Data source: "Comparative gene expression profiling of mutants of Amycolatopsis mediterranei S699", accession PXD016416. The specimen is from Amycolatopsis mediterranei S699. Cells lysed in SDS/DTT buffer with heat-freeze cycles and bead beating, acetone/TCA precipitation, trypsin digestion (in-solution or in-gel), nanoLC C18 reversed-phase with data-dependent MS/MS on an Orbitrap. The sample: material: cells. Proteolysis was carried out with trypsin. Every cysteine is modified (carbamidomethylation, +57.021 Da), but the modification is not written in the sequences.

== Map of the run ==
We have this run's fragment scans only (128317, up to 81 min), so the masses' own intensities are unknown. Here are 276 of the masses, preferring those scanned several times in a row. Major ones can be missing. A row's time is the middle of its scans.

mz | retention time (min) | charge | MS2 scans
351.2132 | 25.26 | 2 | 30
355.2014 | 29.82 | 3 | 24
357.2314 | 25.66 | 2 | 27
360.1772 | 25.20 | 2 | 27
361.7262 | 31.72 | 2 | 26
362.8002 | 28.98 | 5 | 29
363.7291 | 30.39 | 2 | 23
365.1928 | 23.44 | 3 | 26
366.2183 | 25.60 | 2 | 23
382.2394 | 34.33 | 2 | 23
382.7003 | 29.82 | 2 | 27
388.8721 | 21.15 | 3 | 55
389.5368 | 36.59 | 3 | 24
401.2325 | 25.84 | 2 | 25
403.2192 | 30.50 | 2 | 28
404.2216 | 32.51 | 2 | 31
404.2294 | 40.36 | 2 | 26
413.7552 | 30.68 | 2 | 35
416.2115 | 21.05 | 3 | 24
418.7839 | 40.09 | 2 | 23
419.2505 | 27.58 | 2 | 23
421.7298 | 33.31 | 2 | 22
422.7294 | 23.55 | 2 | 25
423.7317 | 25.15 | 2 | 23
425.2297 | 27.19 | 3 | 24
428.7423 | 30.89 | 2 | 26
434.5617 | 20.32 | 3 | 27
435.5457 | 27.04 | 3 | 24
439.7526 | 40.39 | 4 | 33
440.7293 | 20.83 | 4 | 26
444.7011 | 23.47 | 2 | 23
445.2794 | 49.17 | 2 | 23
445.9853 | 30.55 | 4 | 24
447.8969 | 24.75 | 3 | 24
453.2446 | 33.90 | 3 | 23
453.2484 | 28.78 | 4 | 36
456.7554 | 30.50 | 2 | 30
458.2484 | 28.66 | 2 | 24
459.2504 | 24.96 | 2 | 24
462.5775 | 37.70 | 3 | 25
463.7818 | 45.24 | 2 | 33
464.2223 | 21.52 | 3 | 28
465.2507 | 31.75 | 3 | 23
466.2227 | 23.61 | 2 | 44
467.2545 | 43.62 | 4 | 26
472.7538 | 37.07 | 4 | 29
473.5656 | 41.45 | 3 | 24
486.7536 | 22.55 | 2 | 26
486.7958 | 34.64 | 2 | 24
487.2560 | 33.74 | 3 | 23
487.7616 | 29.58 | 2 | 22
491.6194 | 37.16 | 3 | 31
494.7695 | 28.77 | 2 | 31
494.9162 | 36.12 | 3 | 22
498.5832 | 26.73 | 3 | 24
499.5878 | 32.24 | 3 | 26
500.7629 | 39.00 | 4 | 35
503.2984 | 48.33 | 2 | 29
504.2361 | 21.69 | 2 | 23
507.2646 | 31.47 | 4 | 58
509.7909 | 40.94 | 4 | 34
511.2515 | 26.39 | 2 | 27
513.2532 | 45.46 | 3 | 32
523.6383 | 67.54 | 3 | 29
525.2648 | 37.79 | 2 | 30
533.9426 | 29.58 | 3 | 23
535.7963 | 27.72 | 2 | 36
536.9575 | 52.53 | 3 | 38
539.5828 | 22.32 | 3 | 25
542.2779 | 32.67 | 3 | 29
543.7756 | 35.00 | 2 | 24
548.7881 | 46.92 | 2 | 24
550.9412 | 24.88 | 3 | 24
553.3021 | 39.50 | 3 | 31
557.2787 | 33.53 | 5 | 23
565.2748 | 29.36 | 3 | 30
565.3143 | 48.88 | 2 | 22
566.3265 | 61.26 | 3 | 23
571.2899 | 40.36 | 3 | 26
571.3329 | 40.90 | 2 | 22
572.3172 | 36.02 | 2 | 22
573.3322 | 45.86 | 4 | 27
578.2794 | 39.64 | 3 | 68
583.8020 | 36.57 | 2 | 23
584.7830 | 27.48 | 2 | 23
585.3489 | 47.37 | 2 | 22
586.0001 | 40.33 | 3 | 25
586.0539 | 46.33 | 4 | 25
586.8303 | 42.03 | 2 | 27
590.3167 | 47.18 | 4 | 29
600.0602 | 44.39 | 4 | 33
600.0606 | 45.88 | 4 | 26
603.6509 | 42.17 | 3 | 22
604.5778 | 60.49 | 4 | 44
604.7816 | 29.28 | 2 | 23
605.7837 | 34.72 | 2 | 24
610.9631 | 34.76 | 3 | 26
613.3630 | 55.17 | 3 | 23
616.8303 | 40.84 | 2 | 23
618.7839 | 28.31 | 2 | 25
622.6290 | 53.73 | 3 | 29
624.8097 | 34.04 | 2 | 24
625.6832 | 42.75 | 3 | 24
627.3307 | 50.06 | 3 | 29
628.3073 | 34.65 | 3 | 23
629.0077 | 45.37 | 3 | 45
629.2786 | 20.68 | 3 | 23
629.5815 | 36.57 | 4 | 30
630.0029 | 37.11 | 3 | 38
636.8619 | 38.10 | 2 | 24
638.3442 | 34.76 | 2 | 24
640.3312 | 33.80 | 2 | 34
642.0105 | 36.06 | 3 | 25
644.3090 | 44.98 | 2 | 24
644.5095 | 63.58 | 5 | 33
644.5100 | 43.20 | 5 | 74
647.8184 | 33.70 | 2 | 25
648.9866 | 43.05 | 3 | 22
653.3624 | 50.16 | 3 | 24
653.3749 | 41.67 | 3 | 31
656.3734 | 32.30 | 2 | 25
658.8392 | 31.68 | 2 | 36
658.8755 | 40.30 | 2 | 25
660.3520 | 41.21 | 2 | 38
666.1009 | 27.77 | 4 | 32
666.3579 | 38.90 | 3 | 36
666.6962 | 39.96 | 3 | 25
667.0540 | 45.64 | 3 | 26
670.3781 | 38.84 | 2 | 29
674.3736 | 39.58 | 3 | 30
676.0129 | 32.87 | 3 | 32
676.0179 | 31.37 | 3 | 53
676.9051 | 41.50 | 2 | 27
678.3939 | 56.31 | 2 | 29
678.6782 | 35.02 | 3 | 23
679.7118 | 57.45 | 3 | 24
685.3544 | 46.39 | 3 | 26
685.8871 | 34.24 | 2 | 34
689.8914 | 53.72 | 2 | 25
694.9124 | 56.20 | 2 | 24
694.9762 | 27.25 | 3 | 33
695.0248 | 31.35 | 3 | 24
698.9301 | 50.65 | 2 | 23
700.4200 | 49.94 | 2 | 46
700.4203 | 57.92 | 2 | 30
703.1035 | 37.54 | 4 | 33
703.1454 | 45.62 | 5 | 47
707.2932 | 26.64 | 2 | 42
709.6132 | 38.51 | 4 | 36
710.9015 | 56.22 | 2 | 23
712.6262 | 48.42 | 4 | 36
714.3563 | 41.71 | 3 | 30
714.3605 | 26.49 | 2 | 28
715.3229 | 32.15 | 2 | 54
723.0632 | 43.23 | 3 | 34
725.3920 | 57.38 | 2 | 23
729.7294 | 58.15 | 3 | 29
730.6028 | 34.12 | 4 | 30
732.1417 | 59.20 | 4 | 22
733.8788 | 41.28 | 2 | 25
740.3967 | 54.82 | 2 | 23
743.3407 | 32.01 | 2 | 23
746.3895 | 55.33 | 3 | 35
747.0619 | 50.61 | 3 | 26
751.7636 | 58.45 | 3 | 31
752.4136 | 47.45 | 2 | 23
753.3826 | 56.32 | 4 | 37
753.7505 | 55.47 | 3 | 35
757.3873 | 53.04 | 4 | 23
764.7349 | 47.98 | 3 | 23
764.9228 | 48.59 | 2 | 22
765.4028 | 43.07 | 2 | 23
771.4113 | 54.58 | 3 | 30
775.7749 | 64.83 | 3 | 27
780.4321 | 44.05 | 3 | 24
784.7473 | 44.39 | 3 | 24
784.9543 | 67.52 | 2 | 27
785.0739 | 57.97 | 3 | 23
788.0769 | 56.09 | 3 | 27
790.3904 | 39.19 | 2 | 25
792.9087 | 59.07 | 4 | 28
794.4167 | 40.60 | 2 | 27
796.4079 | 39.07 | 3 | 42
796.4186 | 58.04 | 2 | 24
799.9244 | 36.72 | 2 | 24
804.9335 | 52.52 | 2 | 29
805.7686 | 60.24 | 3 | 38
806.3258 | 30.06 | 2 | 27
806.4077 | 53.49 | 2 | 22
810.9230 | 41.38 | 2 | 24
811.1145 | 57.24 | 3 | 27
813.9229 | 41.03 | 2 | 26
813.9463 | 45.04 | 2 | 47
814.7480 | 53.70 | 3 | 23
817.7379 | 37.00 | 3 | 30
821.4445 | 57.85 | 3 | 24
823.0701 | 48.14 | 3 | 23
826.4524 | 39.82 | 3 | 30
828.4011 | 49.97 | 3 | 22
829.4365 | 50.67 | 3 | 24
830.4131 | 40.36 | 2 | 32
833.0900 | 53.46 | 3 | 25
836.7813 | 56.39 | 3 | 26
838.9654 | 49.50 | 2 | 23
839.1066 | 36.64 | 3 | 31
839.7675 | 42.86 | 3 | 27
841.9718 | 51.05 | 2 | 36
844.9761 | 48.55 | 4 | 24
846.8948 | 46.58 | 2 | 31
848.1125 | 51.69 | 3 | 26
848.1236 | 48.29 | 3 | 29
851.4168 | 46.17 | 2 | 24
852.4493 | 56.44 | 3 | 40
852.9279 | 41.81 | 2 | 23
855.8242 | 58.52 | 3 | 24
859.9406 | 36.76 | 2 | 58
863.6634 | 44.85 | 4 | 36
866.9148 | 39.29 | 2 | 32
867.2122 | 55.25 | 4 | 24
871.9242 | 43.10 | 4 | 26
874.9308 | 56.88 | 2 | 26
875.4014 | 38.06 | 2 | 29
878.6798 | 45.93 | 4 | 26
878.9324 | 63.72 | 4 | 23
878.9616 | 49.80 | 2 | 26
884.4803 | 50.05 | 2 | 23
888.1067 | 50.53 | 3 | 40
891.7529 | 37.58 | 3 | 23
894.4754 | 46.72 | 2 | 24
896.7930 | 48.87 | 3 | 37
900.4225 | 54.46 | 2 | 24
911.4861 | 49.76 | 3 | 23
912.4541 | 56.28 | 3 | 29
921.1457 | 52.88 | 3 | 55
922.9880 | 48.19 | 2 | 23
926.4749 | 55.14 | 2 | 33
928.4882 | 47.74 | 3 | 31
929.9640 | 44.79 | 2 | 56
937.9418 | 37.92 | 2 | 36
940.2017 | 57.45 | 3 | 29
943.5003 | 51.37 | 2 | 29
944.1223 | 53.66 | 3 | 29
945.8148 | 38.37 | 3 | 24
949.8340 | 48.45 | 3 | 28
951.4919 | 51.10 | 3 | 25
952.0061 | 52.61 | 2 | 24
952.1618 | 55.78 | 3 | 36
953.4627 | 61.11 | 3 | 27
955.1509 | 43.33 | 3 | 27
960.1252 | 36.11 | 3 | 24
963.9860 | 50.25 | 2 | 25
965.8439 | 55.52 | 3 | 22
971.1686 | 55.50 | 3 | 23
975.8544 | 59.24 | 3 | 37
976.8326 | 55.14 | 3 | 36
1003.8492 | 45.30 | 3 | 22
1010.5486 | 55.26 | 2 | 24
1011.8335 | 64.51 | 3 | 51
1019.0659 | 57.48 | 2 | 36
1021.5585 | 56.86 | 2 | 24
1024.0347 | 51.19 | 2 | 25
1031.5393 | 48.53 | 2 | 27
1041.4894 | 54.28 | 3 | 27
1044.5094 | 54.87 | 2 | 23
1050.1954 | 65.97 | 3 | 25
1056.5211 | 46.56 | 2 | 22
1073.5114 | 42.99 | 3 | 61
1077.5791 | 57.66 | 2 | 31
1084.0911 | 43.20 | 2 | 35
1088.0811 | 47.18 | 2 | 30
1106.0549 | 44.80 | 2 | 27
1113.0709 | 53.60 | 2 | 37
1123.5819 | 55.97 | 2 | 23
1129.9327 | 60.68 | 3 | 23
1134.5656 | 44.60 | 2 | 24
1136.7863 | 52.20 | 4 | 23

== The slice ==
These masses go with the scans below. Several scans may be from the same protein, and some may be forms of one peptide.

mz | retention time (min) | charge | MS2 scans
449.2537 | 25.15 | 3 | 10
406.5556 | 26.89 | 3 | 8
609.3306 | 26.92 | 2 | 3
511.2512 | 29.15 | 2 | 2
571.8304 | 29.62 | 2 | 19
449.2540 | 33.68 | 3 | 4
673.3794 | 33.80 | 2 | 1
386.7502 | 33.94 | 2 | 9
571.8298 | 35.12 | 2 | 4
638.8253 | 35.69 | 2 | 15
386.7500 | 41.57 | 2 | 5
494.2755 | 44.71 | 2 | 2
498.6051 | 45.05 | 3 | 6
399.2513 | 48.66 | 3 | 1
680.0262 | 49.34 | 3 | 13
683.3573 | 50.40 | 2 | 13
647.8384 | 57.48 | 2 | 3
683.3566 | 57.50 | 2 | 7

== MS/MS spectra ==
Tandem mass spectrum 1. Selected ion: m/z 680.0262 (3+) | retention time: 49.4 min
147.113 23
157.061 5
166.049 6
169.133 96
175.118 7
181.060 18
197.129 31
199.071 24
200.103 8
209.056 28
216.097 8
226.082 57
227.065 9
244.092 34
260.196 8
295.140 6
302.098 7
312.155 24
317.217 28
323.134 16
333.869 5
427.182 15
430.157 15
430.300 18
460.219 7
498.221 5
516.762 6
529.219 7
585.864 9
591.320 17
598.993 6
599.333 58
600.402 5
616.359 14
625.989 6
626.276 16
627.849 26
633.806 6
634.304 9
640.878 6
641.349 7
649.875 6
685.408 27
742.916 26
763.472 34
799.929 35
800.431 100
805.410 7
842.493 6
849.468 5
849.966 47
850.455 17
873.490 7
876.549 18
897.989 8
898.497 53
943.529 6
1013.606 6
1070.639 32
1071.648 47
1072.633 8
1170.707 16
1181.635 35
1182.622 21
What each peak is: 147.113 y1 +K; 260.196 y2 +L; 317.217 y3 +G; 430.300 y4 +I; 600.402 y6 +AV; 763.472 y7 +Y; 876.549 y8 +I; 1013.606 y9 +H; 1070.639 y10 +G; 799.929 y15++; 849.468 y16++ +V; 897.989 y17++ +P; 598.993 y17+++; 244.092 b2 +EN; 640.878 y12-NH3++; 226.082 b2-H2O; 227.065 b2-NH3; 323.134 b3-H2O; 216.097 a2; 302.098 internal DDA; 312.155 internal PVD; 427.182 internal PVDD; 430.157 internal DDAQ; 498.221 internal PVDDA; 626.276 internal PVDDAQ
Putative peptide: ENPVDDAQVGHIYAVIGLK (confidence 99%)
Source protein: Elongation factor G (fusA, A0A9R0NRC4)

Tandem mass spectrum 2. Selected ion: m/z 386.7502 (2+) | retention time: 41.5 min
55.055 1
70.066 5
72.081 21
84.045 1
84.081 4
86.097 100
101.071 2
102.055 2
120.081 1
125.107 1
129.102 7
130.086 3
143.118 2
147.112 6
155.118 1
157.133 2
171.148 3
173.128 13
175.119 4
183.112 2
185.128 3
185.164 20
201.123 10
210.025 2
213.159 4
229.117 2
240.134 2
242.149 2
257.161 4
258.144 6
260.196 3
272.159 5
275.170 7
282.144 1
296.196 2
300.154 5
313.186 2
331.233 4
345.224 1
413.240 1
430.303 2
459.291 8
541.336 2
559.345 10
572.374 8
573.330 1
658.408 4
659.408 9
What each peak is: 147.112 y1 +K; 275.170 y2 +Q; 459.291 y4 +AI; 572.374 y5 +L; 659.408 y6 +S; 201.123 b2 +LS; 129.102 y1-H2O; 130.086 y1-NH3; 257.161 y2-H2O; 258.144 y2-NH3; 183.112 b2-H2O; 296.196 b3-H2O; 173.128 a2; 157.133 internal LA-CO; 185.128 internal LA; 242.149 internal IQ; 272.159 internal SLA; 313.186 internal AIQ; 84.045 imm(Q-NH3); 84.081 imm(K-NH3); 86.097 imm(L/I); 101.071 imm(Q)
Putative peptide: LSLAIQK (confidence 98%)
Source protein: Elongation factor G (fusA, A0A9R0NRC4)

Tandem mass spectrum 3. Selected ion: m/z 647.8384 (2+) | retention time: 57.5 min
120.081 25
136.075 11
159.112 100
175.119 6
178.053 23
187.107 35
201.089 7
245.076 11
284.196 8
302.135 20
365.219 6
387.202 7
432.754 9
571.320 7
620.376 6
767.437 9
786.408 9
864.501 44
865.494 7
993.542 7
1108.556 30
What each peak is: 365.219 y3 +AFK; 620.376 y6 +AAL; 767.437 y7 +F; 864.501 y8 +P; 432.754 y8++; 993.542 y9 +E; 1108.556 y10 +D; 187.107 b2 +SV; 302.135 b3 +D; 159.112 a2; 245.076 internal DE; 387.202 internal PFAA; 571.320 internal PFAALA; 120.081 imm(F)
Putative peptide: SVDEPFAALAFK (confidence 99%)
Source protein: Elongation factor G (fusA, A0A9R0NRC4)

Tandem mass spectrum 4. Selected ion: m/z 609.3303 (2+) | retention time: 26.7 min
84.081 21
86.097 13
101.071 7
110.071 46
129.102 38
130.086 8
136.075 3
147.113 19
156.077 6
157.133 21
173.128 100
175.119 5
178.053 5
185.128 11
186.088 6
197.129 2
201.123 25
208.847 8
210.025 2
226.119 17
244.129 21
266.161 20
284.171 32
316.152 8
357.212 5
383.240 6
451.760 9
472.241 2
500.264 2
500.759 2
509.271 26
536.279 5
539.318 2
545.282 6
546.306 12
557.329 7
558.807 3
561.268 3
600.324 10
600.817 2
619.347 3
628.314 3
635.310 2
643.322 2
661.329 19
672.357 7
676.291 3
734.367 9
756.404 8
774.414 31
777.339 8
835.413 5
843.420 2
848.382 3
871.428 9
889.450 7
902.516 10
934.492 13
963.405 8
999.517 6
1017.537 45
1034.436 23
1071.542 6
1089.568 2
What each peak is: 147.113 y1 +K; 284.171 y2 +H; 383.240 y3 +V; 546.306 y4 +Y; 661.329 y5 +D; 774.414 y6 +L; 902.516 y7 +K; 451.760 y7++; 1017.537 y8 +D; 509.271 y8++; 558.807 y9++ +V; 201.123 b2 +TV; 316.152 b3 +D; 557.329 b5 +KL; 672.357 b6 +D; 835.413 b7 +Y; 934.492 b8 +V; 1071.542 b9 +H; 536.279 b9++; 129.102 y1-H2O; 130.086 y1-NH3; 266.161 y2-H2O; 643.322 y5-H2O; 756.404 y6-H2O; 999.517 y8-H2O; 500.264 y8-H2O++; 500.759 y8-NH3++; 539.318 b5-H2O; 173.128 a2; 600.324 precursor-H2O++; 600.817 precursor-NH3++; 244.129 internal DK; 357.212 internal DKL; 472.241 internal DKLD; 84.081 imm(K-NH3); 86.097 imm(L/I); 110.071 imm(H); 136.075 imm(Y)
Putative peptide: TVDKLDYVHK (confidence 99%)
Source protein: Elongation factor G (fusA, A0A9R0NRC4)

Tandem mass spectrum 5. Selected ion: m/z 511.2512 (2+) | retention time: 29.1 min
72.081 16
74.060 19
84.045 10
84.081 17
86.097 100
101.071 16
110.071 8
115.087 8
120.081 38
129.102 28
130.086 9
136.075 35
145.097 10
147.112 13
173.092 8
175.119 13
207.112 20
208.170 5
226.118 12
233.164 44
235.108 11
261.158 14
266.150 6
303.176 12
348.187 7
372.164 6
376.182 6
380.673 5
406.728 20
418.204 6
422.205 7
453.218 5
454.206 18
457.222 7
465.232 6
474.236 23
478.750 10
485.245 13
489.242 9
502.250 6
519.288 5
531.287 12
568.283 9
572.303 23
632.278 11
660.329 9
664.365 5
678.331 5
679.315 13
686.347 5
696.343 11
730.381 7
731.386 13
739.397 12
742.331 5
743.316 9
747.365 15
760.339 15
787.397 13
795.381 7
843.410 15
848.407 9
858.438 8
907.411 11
What each peak is: 147.112 y1 +K; 348.187 y3 +SN; 485.245 y4 +H; 632.278 y5 +M[Oxidation]; 907.411 y7 +FQ; 454.206 y7++; 261.158 b2 +IF; 760.339 b6; 380.673 b6++; 129.102 y1-H2O; 130.086 y1-NH3; 568.283 y5-CH4SO; 696.343 y6-CH4SO; 843.410 y7-CH4SO; 422.205 y7-CH4SO++; 742.331 b6-H2O; 743.316 b6-NH3; 372.164 b6-NH3++; 233.164 a2; 478.750 precursor-CH4SO++; 84.045 imm(Q-NH3); 84.081 imm(K-NH3); 86.097 imm(L/I); 101.071 imm(Q); 110.071 imm(H); 120.081 imm(F)
Putative peptide: IFQM[Oxidation]HSNK selected as M+1 (confidence 99%)
Source protein: Elongation factor G (fusA, A0A9R0NRC4)

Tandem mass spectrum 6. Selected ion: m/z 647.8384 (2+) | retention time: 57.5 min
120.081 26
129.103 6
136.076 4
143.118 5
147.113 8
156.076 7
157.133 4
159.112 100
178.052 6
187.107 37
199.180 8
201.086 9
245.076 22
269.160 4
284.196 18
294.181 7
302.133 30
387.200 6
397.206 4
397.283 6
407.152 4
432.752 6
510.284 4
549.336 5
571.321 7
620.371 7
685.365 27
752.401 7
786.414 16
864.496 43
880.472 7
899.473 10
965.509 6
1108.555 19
Same precursor as scan 3 and at about the same time. The peaks in common include scan 3's b2, b3, y6, y8, y8++ and y10.
What each peak is: 147.113 y1 +K; 294.181 y2 +F; 549.336 y5 +ALA; 620.371 y6 +A; 864.496 y8 +PF; 432.752 y8++; 1108.555 y10 +DE; 187.107 b2 +SV; 302.133 b3 +D; 129.103 y1-H2O; 159.112 a2; 245.076 internal DE; 387.200 internal PFAA; 571.321 internal PFAALA; 120.081 imm(F)
Putative peptide: SVDEPFAALAFK (confidence 99%)
Source protein: Elongation factor G (fusA, A0A9R0NRC4)

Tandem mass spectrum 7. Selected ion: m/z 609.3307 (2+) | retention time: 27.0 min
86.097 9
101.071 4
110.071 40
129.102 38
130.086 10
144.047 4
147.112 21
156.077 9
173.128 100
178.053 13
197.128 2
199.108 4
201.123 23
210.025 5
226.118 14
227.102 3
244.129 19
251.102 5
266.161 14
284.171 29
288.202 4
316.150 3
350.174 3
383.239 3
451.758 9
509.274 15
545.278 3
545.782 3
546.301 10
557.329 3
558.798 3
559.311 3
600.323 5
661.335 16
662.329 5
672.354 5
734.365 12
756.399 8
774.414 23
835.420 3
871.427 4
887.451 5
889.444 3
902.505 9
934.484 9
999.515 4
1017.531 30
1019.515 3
The same precursor as scan 4 and at about the same time. The peaks in common include scan 4's y4, y5, y6, y7, y7++, y8, y8++ and y9++.
What each peak is: 147.112 y1 +K; 284.171 y2 +H; 383.239 y3 +V; 546.301 y4 +Y; 661.335 y5 +D; 774.414 y6 +L; 902.505 y7 +K; 451.758 y7++; 1017.531 y8 +D; 509.274 y8++; 558.798 y9++ +V; 201.123 b2 +TV; 316.150 b3 +D; 557.329 b5 +KL; 672.354 b6 +D; 835.420 b7 +Y; 934.484 b8 +V; 129.102 y1-H2O; 130.086 y1-NH3; 266.161 y2-H2O; 756.399 y6-H2O; 999.515 y8-H2O; 173.128 a2; 600.323 precursor-H2O++; 244.129 internal DK; 86.097 imm(L/I); 110.071 imm(H)
Putative peptide: TVDKLDYVHK (confidence 99%)
Source protein: Elongation factor G (fusA, A0A9R0NRC4)

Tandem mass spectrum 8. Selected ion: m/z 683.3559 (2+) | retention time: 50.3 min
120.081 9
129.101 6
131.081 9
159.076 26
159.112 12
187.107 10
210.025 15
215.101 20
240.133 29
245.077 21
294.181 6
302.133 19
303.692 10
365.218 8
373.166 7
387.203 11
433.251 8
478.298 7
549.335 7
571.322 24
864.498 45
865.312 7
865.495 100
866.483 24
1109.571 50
Compared with scan 3, the neutral mass is about 71.04 Da heavier. The peaks in common include scan 3's y3 and y8. Moved by the same mass: that scan's b3 to 373.166 (b4 here).
What each peak is: 294.181 y2 +FK; 365.218 y3 +A; 478.298 y4 +L; 549.335 y5 +A; 864.498 y8 +PFA; 159.076 b2 +AS; 373.166 b4 +VD; 129.101 y1-H2O; 240.133 b3-H2O; 131.081 a2; 302.133 internal SVD; 387.203 internal PFAA; 571.322 internal PFAALA; 120.081 imm(F)
Putative peptide: ASVDEPFAALAFK (confidence 99%)
Source protein: Elongation factor G (fusA, A0A9R0NRC4)

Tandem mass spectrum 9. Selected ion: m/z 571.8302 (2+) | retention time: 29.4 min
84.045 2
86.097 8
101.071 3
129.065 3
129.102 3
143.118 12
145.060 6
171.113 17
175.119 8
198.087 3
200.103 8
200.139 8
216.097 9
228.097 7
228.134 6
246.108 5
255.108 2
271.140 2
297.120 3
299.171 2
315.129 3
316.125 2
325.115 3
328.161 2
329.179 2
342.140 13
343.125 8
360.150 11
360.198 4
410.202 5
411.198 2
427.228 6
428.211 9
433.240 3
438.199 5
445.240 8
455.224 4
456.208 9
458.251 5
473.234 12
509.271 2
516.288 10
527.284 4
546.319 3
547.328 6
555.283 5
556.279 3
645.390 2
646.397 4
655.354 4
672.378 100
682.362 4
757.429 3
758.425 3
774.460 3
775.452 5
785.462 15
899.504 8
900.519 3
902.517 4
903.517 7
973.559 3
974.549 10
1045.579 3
What each peak is: 433.240 y4; 546.319 y5 +I; 645.390 y6 +V; 171.113 b2 +VA; 299.171 b4 +AG; 129.102 y1-H2O; 143.118 a2; 84.045 imm(Q-NH3); 86.097 imm(L/I); 101.071 imm(Q)
Putative peptide: VAAGAQVINATK (confidence 90%)
Source protein: Elongation factor G (fusA, A0A9R0NRC4)
Looks chimeric with: SGTNIVGGVNAR/2 at m/z 572.81, with 145.060 b2; 175.119 y1; 246.108 b3; 360.150 b4; 360.198 y3; 473.234 b5; 516.288 y5; 672.378 y7; 785.462 y8; 899.504 y9

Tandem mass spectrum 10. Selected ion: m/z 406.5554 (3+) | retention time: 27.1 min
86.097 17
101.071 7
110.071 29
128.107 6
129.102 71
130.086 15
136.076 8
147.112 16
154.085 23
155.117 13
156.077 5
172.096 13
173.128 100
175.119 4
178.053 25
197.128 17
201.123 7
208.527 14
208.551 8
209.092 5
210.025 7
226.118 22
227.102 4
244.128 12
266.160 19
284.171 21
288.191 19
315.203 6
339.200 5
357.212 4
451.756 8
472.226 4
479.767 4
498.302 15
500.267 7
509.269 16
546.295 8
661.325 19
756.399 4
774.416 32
Same neutral mass as scan 4, at another charge and at about the same time. Recurring here: that scan's b2, y1, y2, y4, y5, y6, y7++ and y8++.
What each peak is: 147.112 y1 +K; 284.171 y2 +H; 546.295 y4 +YV; 661.325 y5 +D; 774.416 y6 +L; 451.756 y7++ +K; 509.269 y8++ +D; 201.123 b2 +TV; 129.102 y1-H2O; 130.086 y1-NH3; 266.160 y2-H2O; 756.399 y6-H2O; 500.267 y8-H2O++; 173.128 a2; 244.128 internal DK; 357.212 internal DKL; 86.097 imm(L/I); 110.071 imm(H); 136.076 imm(Y)
Putative peptide: TVDKLDYVHK (confidence 99%)
Source protein: Elongation factor G (fusA, A0A9R0NRC4)

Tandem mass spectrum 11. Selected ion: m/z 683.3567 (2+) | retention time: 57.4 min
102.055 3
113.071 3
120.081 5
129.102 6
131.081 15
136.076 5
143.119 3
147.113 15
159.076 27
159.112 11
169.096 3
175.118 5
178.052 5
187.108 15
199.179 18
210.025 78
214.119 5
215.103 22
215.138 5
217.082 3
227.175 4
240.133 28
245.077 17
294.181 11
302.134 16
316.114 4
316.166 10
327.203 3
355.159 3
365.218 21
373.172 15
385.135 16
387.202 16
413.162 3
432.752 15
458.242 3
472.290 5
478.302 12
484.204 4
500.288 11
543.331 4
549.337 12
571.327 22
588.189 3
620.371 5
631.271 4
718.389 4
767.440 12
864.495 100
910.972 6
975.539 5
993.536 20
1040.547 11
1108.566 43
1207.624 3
Same precursor as scan 8, but 7 min later. Recurring here: scan 8's b2, b4, y2, y3, y4, y5 and y8.
What each peak is: 147.113 y1 +K; 294.181 y2 +F; 365.218 y3 +A; 478.302 y4 +L; 549.337 y5 +A; 620.371 y6 +A; 767.440 y7 +F; 864.495 y8 +P; 432.752 y8++; 993.536 y9 +E; 1108.566 y10 +D; 1207.624 y11 +V; 159.076 b2 +AS; 373.172 b4 +VD; 129.102 y1-H2O; 975.539 y9-H2O; 240.133 b3-H2O; 355.159 b4-H2O; 484.204 b5-H2O; 131.081 a2; 159.112 internal SV-CO; 169.096 internal SV-H2O; 187.108 internal SV; 215.103 internal VD; 217.082 internal DE-CO; 245.077 internal DE; 302.134 internal SVD; 316.166 internal PFA; 327.203 internal AALA; 387.202 internal PFAA; 500.288 internal PFAAL; 102.055 imm(E); 120.081 imm(F)
Putative peptide: ASVDEPFAALAFK (confidence 99%)
Source protein: Elongation factor G (fusA, A0A9R0NRC4)

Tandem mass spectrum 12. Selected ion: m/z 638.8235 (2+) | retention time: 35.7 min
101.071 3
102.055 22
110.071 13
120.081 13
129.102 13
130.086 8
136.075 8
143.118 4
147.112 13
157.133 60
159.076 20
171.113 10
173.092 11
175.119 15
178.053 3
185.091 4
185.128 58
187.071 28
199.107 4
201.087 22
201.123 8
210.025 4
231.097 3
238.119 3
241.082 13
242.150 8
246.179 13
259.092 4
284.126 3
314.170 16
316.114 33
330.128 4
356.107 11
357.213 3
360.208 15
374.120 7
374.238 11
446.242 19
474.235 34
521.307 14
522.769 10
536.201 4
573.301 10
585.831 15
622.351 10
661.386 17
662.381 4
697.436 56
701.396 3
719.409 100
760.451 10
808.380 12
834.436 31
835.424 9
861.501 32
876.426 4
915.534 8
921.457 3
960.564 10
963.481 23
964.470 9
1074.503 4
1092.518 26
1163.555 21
What each peak is: 147.112 y1 +K; 246.179 y2 +V; 374.238 y3 +Q; 521.307 y4 +F; 622.351 y5 +T; 719.409 y6 +P; 360.208 y6++; 834.436 y7 +D; 963.481 y8 +E; 1092.518 y9 +E; 1163.555 y10 +A; 185.128 b2 +LA; 314.170 b3 +E; 129.102 y1-H2O; 130.086 y1-NH3; 357.213 y3-NH3; 701.396 y6-H2O; 1074.503 y9-H2O; 157.133 a2; 171.113 internal PT-CO; 173.092 internal AE-CO; 199.107 internal PT; 201.087 internal AE; 231.097 internal EE-CO; 241.082 internal EE-H2O; 259.092 internal EE; 330.128 internal AEE; 356.107 internal EED-H2O; 374.120 internal EED; 474.235 internal PTFQ; 573.301 internal PTFQV; 101.071 imm(Q); 102.055 imm(E); 120.081 imm(F)
Putative peptide: LAEEDPTFQVK (confidence 99%)
Source protein: Elongation factor G (fusA, A0A9R0NRC4)
Looks chimeric with: DAEVTVTVQSVK/2 at m/z 638.34, with 187.071 b2; 316.114 b3; 661.386 y6; 760.451 y7; 861.501 y8; 960.564 y9

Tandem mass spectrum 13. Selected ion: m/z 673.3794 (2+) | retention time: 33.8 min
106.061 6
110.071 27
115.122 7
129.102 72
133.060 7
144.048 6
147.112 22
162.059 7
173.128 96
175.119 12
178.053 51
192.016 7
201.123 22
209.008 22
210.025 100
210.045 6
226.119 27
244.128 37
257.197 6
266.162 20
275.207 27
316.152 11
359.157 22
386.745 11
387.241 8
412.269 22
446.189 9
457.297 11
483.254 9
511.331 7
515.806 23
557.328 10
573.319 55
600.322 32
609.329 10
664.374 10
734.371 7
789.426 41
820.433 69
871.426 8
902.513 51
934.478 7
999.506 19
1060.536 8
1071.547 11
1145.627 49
Against scan 7, the neutral mass is about 128.10 Da heavier. Recurring here: scan 7's b2, b3, b5, b8 and y1. Shifted by that mass, divided by the ion's charge: that scan's y2 to 412.269 (y3 here), y3 to 511.331 (y4 here), y5 to 789.426 (y6 here), y6 to 902.513 (y7 here), y7++ to 515.806 (y8++ here).
What each peak is: 147.112 y1 +K; 275.207 y2 +K; 412.269 y3 +H; 511.331 y4 +V; 789.426 y6 +DY; 902.513 y7 +L; 515.806 y8++ +K; 1145.627 y9 +D; 573.319 y9++; 201.123 b2 +TV; 316.152 b3 +D; 557.328 b5 +KL; 934.478 b8 +DYV; 1071.547 b9 +H; 600.322 b10++ +K; 129.102 y1-H2O; 257.197 y2-H2O; 173.128 a2; 664.374 precursor-H2O++; 244.128 internal DK; 266.162 internal HK; 110.071 imm(H)
Putative peptide: TVDKLDYVHKK (confidence 99%)
Source protein: Elongation factor G (fusA, A0A9R0NRC4)

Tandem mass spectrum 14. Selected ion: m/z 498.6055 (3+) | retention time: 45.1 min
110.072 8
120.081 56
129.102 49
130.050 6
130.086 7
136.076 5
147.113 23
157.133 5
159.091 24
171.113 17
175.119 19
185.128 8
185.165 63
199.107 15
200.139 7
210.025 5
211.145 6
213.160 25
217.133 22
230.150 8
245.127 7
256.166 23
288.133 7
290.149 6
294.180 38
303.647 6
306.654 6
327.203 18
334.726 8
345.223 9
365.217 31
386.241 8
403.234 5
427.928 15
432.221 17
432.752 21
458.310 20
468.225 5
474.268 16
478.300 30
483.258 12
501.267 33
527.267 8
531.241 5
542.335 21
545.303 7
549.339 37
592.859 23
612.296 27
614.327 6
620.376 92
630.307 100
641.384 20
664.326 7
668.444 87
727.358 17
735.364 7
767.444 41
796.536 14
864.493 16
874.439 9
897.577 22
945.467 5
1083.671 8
Compared with scan 11, this peptide measures about 128.10 Da heavier. Recurring here: that scan's y2, y3, y4, y5, y6, y7, y8 and y8++. Shifted by that mass: scan 11's b4 to 501.267 (b5 here).
What each peak is: 147.113 y1 +K; 294.180 y2 +F; 365.217 y3 +A; 478.300 y4 +L; 549.339 y5 +A; 620.376 y6 +A; 767.444 y7 +F; 864.493 y8 +P; 432.752 y8++; 200.139 b2 +KA; 386.241 b4 +SV; 501.267 b5 +D; 630.307 b6 +E; 727.358 b7 +P; 945.467 b9 +FA; 129.102 y1-H2O; 130.086 y1-NH3; 483.258 b5-H2O; 612.296 b6-H2O; 306.654 b6-H2O++; 157.133 internal AL-CO; 185.128 internal AL; 217.133 internal PF-CO; 245.127 internal PF; 256.166 internal AAL; 290.149 internal FAA; 327.203 internal AALA; 403.234 internal FAAL; 120.081 imm(F)
Putative peptide: KASVDEPFAALAFK (confidence 99%)
Source protein: Elongation factor G (fusA, A0A9R0NRC4)
Looks chimeric with: LVPTWTKPIIIGR/3 at m/z 498.64, with 175.119 y1; 213.160 b2; 345.223 y3; 458.310 y4; 668.444 y6; 796.536 y7; 1083.671 y9

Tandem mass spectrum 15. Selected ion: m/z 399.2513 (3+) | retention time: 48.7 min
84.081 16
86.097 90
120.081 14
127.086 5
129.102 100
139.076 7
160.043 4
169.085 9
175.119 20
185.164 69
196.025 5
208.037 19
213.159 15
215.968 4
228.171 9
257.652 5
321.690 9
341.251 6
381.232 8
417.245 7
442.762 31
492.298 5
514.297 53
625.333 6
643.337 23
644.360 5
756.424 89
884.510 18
What each peak is: 175.119 y1 +R; 417.245 y3 +LE; 514.297 y4 +P; 257.652 y4++; 643.337 y5 +E; 756.424 y6 +L; 884.510 y7 +K; 442.762 y7++; 492.298 y8++ +V; 213.159 b2 +VI; 625.333 y5-H2O; 185.164 a2; 228.171 internal VK; 341.251 internal IVK; 84.081 imm(K-NH3); 86.097 imm(L/I)
Putative peptide: VIVKLEPLER (confidence 99%)
Source protein: Elongation factor G (fusA, A0A9R0NRC4)

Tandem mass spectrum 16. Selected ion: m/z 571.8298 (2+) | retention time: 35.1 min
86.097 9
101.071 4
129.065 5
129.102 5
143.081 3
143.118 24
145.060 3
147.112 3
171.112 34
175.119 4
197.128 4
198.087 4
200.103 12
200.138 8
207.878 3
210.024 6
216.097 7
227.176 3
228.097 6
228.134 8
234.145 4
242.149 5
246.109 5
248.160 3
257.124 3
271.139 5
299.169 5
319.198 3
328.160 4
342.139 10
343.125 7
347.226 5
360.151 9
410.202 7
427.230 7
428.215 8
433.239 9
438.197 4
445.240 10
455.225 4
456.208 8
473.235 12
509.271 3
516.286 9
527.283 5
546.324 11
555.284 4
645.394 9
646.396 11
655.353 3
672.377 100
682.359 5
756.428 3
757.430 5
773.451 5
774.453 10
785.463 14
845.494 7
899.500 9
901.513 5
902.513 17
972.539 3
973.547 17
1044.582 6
Same precursor as scan 9, but 6 min later. Shared peaks include scan 9's b2, b4, y4, y5 and y6.
What each peak is: 147.112 y1 +K; 248.160 y2 +T; 319.198 y3 +A; 433.239 y4 +N; 546.324 y5 +I; 645.394 y6 +V; 773.451 y7 +Q; 901.513 y9 +GA; 972.539 y10 +A; 171.112 b2 +VA; 242.149 b3 +A; 299.169 b4 +G; 129.102 y1-H2O; 756.428 y7-NH3; 143.118 a2; 200.103 internal AAG; 257.124 internal GAQ; 271.139 internal AAGA; 328.160 internal AGAQ; 86.097 imm(L/I); 101.071 imm(Q)
Putative peptide: VAAGAQVINATK (confidence 99%)
Source protein: Elongation factor G (fusA, A0A9R0NRC4)
Looks chimeric with: SGTNIVGGVNAR/2 at m/z 572.81, with 145.060 b2; 175.119 y1; 246.109 b3; 360.151 b4; 473.235 b5; 516.286 y5; 672.377 y7; 785.463 y8; 899.500 y9

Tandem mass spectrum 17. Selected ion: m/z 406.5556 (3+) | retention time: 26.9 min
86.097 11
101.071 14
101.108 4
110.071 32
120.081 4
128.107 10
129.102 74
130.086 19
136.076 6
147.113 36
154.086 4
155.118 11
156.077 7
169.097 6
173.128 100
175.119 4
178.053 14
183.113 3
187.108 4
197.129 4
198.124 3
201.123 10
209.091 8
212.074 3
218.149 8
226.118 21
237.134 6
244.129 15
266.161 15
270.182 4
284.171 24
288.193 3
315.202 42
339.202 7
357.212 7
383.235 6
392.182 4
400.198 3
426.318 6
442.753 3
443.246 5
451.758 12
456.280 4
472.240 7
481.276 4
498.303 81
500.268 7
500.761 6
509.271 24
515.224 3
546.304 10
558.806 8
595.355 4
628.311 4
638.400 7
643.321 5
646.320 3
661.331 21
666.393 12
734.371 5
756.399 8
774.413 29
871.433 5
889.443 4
The same precursor as scan 10 and at about the same time. The peaks in common include scan 10's b2, y1, y2, y4, y5, y6, y7++ and y8++.
What each peak is: 147.113 y1 +K; 284.171 y2 +H; 383.235 y3 +V; 546.304 y4 +Y; 661.331 y5 +D; 774.413 y6 +L; 451.758 y7++ +K; 509.271 y8++ +D; 558.806 y9++ +V; 201.123 b2 +TV; 129.102 y1-H2O; 130.086 y1-NH3; 266.161 y2-H2O; 643.321 y5-H2O; 756.399 y6-H2O; 442.753 y7-H2O++; 443.246 y7-NH3++; 500.268 y8-H2O++; 500.761 y8-NH3++; 183.113 b2-H2O; 173.128 a2; 237.134 internal VH; 244.129 internal DK; 357.212 internal DKL; 392.182 internal LDY; 400.198 internal YVH; 456.280 internal VDKL; 472.240 internal DKLD; 515.224 internal DYVH; 86.097 imm(L/I); 101.108 imm(K); 110.071 imm(H); 136.076 imm(Y)
Putative peptide: TVDKLDYVHK (confidence 99%)
Source protein: Elongation factor G (fusA, A0A9R0NRC4)
Looks chimeric with: RLLDPAK/2 at m/z 406.75, with 218.149 y2; 315.202 y3; 498.303 b4; 595.355 b5; 666.393 b6

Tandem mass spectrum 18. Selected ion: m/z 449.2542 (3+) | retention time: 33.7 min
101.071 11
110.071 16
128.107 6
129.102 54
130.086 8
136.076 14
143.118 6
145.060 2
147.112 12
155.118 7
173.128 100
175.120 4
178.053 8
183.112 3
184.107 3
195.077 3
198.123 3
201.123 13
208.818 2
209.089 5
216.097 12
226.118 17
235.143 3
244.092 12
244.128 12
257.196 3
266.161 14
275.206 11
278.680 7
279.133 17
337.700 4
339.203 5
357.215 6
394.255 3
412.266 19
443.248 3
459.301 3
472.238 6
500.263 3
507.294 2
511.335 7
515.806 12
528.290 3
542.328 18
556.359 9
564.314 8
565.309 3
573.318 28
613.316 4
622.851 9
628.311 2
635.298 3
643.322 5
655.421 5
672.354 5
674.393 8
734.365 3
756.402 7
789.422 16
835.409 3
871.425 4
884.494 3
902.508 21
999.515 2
The same neutral mass as scan 13, at another charge and at about the same time. The peaks in common include that scan's y1, y2, y3, y4, y6, y7, y8++ and y9++.
What each peak is: 147.112 y1 +K; 275.206 y2 +K; 412.266 y3 +H; 511.335 y4 +V; 674.393 y5 +Y; 337.700 y5++; 789.422 y6 +D; 902.508 y7 +L; 515.806 y8++ +K; 573.318 y9++ +D; 622.851 y10++ +V; 201.123 b2 +TV; 672.354 b6; 835.409 b7 +Y; 129.102 y1-H2O; 130.086 y1-NH3; 257.196 y2-H2O; 394.255 y3-H2O; 198.123 y3-NH3++; 884.494 y7-H2O; 507.294 y8-NH3++; 564.314 y9-H2O++; 183.112 b2-H2O; 173.128 a2; 443.248 precursor-H2O+++; 244.128 internal DK; 266.161 internal HK; 357.215 internal DKL; 472.238 internal DKLD; 528.290 internal YVHK; 110.071 imm(H); 136.076 imm(Y)
Putative peptide: TVDKLDYVHKK (confidence 99%)
Source protein: Elongation factor G (fusA, A0A9R0NRC4)

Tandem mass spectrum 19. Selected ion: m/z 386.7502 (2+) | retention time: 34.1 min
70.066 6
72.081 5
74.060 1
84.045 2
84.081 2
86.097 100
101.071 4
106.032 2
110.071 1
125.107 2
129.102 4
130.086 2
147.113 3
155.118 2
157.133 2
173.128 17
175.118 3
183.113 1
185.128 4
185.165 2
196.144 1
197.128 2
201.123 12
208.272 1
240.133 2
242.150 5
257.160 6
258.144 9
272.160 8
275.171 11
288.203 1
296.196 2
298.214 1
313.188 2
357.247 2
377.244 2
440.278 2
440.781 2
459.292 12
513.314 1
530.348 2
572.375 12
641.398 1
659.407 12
The same precursor as scan 2, but 7 min earlier. The peaks in common include scan 2's b2, y1, y2, y4, y5 and y6.
What each peak is: 147.113 y1 +K; 275.171 y2 +Q; 459.292 y4 +AI; 572.375 y5 +L; 659.407 y6 +S; 201.123 b2 +LS; 129.102 y1-H2O; 130.086 y1-NH3; 257.160 y2-H2O; 258.144 y2-NH3; 641.398 y6-H2O; 183.113 b2-H2O; 296.196 b3-H2O; 173.128 a2; 157.133 internal LA-CO; 185.128 internal LA; 242.150 internal IQ; 272.160 internal SLA; 298.214 internal LAI; 313.188 internal AIQ; 84.045 imm(Q-NH3); 84.081 imm(K-NH3); 86.097 imm(L/I); 101.071 imm(Q)
Putative peptide: LSLAIQK (confidence 99%)
Source protein: Elongation factor G (fusA, A0A9R0NRC4)

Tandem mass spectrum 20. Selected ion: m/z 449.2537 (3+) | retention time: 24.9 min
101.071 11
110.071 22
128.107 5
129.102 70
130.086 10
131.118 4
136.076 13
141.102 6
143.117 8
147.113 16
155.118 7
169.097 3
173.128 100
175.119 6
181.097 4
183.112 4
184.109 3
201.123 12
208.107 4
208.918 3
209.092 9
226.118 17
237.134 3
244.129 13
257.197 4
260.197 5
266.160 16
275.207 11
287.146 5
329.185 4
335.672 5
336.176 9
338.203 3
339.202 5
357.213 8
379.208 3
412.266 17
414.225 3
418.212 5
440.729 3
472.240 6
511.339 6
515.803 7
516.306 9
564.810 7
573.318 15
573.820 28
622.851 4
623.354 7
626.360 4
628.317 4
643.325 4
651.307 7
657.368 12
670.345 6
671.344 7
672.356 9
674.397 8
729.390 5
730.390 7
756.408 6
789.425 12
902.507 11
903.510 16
Same precursor as scan 18, but 9 min earlier. Shared peaks include scan 18's y3, y4, y5, y6, y7, y8++, y9++ and y10++.
What each peak is: 147.113 y1 +K; 275.207 y2 +K; 412.266 y3 +H; 511.339 y4 +V; 674.397 y5 +Y; 789.425 y6 +D; 902.507 y7 +L; 515.803 y8++ +K; 573.318 y9++ +D; 622.851 y10++ +V; 201.123 b2 +TV; 672.356 b6; 418.212 b7++ +Y; 129.102 y1-H2O; 130.086 y1-NH3; 257.197 y2-H2O; 657.368 y5-NH3; 564.810 y9-NH3++; 183.112 b2-H2O; 173.128 a2; 237.134 internal VH; 244.129 internal DK; 266.160 internal HK; 357.213 internal DKL; 472.240 internal DKLD; 110.071 imm(H); 136.076 imm(Y)
Putative peptide: TVDKLDYVHKK (confidence 99%)
Source protein: Elongation factor G (fusA, A0A9R0NRC4)

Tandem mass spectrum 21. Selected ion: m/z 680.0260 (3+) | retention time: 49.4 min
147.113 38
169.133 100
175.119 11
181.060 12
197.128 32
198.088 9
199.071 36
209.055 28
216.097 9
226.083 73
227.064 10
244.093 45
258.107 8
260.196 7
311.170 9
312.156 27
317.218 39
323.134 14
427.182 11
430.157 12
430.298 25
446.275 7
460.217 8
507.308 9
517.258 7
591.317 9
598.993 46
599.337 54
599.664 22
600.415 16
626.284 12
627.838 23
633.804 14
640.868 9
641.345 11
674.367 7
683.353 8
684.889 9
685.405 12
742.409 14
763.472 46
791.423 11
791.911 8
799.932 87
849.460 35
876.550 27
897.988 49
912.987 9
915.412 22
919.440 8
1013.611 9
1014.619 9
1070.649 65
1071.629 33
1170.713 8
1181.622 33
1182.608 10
Same precursor as scan 1 and at about the same time. Shared peaks include that scan's y7, y8, y9, y10, y15++, y16++, y17++ and y17+++.
What each peak is: 147.113 y1 +K; 260.196 y2 +L; 317.218 y3 +G; 430.298 y4 +I; 600.415 y6 +AV; 763.472 y7 +Y; 876.550 y8 +I; 1013.611 y9 +H; 507.308 y9++; 1070.649 y10 +G; 742.409 y14++; 799.932 y15++ +D; 849.460 y16++ +V; 897.988 y17++ +P; 598.993 y17+++; 244.093 b2 +EN; 640.868 y12-NH3++; 791.423 y15-NH3++; 226.083 b2-H2O; 227.064 b2-NH3; 323.134 b3-H2O; 216.097 a2; 169.133 internal PV-CO; 197.128 internal PV; 311.170 internal NPV; 312.156 internal PVD; 427.182 internal PVDD; 430.157 internal DDAQ; 1014.619 y9 iso1
Putative peptide: ENPVDDAQVGHIYAVIGLK (confidence 99%)
Source protein: Elongation factor G (fusA, A0A9R0NRC4)

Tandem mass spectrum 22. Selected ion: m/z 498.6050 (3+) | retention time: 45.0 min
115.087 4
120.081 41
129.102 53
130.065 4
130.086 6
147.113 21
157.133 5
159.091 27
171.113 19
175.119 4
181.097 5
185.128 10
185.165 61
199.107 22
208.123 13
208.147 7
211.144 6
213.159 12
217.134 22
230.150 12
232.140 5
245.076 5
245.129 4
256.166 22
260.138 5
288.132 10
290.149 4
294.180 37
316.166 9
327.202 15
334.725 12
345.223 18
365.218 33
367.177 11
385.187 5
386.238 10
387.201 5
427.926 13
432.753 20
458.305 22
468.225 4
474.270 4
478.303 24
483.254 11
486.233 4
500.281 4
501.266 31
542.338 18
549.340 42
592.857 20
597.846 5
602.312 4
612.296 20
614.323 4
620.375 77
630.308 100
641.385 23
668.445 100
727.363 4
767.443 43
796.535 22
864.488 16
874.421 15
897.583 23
Same precursor as scan 14 and at about the same time. Shared peaks include scan 14's y2, y3, y4, y5, y6, y7, y8 and y8++.
What each peak is: 147.113 y1 +K; 294.180 y2 +F; 365.218 y3 +A; 478.303 y4 +L; 549.340 y5 +A; 620.375 y6 +A; 767.443 y7 +F; 864.488 y8 +P; 432.753 y8++; 386.238 b4; 501.266 b5 +D; 630.308 b6 +E; 727.363 b7 +P; 874.421 b8 +F; 129.102 y1-H2O; 130.086 y1-NH3; 483.254 b5-H2O; 612.296 b6-H2O; 602.312 a6; 157.133 internal AL-CO; 185.128 internal AL; 217.134 internal PF-CO; 245.076 internal DE; 245.129 internal PF; 256.166 internal AAL; 290.149 internal FAA; 316.166 internal PFA; 327.202 internal AALA; 387.201 internal PFAA; 120.081 imm(F)
Putative peptide: KASVDEPFAALAFK (confidence 99%)
Source protein: Elongation factor G (fusA, A0A9R0NRC4)
Looks chimeric with: LVPTWTKPIIIGR/3 at m/z 498.64, with 175.119 y1; 213.159 b2; 232.140 y2; 345.223 y3; 458.305 y4; 668.445 y6; 796.535 y7; 897.583 y8

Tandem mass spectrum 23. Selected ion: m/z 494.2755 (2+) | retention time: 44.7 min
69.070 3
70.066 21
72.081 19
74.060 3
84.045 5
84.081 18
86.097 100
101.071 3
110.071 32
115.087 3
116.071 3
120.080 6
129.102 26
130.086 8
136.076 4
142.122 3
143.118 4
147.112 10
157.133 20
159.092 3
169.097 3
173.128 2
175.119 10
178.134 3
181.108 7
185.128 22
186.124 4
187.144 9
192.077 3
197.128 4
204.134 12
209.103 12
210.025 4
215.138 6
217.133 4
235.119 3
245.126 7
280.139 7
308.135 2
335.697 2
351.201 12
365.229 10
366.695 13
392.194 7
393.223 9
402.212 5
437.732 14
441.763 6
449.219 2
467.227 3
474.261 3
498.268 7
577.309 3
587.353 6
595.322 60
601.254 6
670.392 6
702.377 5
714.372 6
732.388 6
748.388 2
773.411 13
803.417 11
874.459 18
What each peak is: 147.112 y1 +K; 204.134 y2 +G; 351.201 y3 +F; 498.268 y4 +F; 595.322 y5 +P; 732.388 y6 +H; 366.695 y6++; 803.417 y7 +A; 402.212 y7++; 874.459 y8 +A; 437.732 y8++; 185.128 b2 +IA; 393.223 b4 +AH; 129.102 y1-H2O; 130.086 y1-NH3; 186.124 y2-H2O; 157.133 a2; 365.229 a4; 181.108 internal AH-CO; 209.103 internal AH; 217.133 internal PF-CO; 235.119 internal HP; 245.126 internal PF; 280.139 internal AAH; 392.194 internal PFF; 449.219 internal PFFG; 70.066 imm(P); 84.081 imm(K-NH3); 86.097 imm(L/I); 110.071 imm(H); 120.080 imm(F)
Putative peptide: IAAHPFFGK (confidence 99%)
Source protein: Elongation factor G (fusA, A0A9R0NRC4)

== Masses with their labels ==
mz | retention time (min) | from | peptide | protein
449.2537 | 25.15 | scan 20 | TVDKLDYVHKK | fusA
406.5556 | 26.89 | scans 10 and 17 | TVDKLDYVHK | fusA
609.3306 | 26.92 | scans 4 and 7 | TVDKLDYVHK | fusA
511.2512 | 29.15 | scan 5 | IFQM[Oxidation]HSNK selected as M+1 | fusA
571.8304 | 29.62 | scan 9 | VAAGAQVINATK | fusA
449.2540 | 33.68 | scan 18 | TVDKLDYVHKK | fusA
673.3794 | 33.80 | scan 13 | TVDKLDYVHKK | fusA
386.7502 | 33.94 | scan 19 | LSLAIQK | fusA
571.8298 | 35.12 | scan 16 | VAAGAQVINATK | fusA
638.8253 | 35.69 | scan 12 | LAEEDPTFQVK | fusA
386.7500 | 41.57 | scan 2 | LSLAIQK | fusA
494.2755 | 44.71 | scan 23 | IAAHPFFGK | fusA
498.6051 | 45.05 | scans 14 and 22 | KASVDEPFAALAFK | fusA
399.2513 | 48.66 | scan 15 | VIVKLEPLER | fusA
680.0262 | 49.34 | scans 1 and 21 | ENPVDDAQVGHIYAVIGLK | fusA
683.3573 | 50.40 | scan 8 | ASVDEPFAALAFK | fusA
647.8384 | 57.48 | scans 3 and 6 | SVDEPFAALAFK | fusA
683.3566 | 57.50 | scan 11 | ASVDEPFAALAFK | fusA

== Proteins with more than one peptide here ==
- Scans 1, 2, 3, 4, 5, 6, 7, 8, 9, 10, 11, 12, 13, 14, 15, 16, 17, 18, 19, 20, 21, 22 and 23: 12 peptides of Elongation factor G (fusA, A0A9R0NRC4). These scans cover residues 305-327, 338-349, 358-384, 426-443, 492-502 and 513-522 of its 699 residues.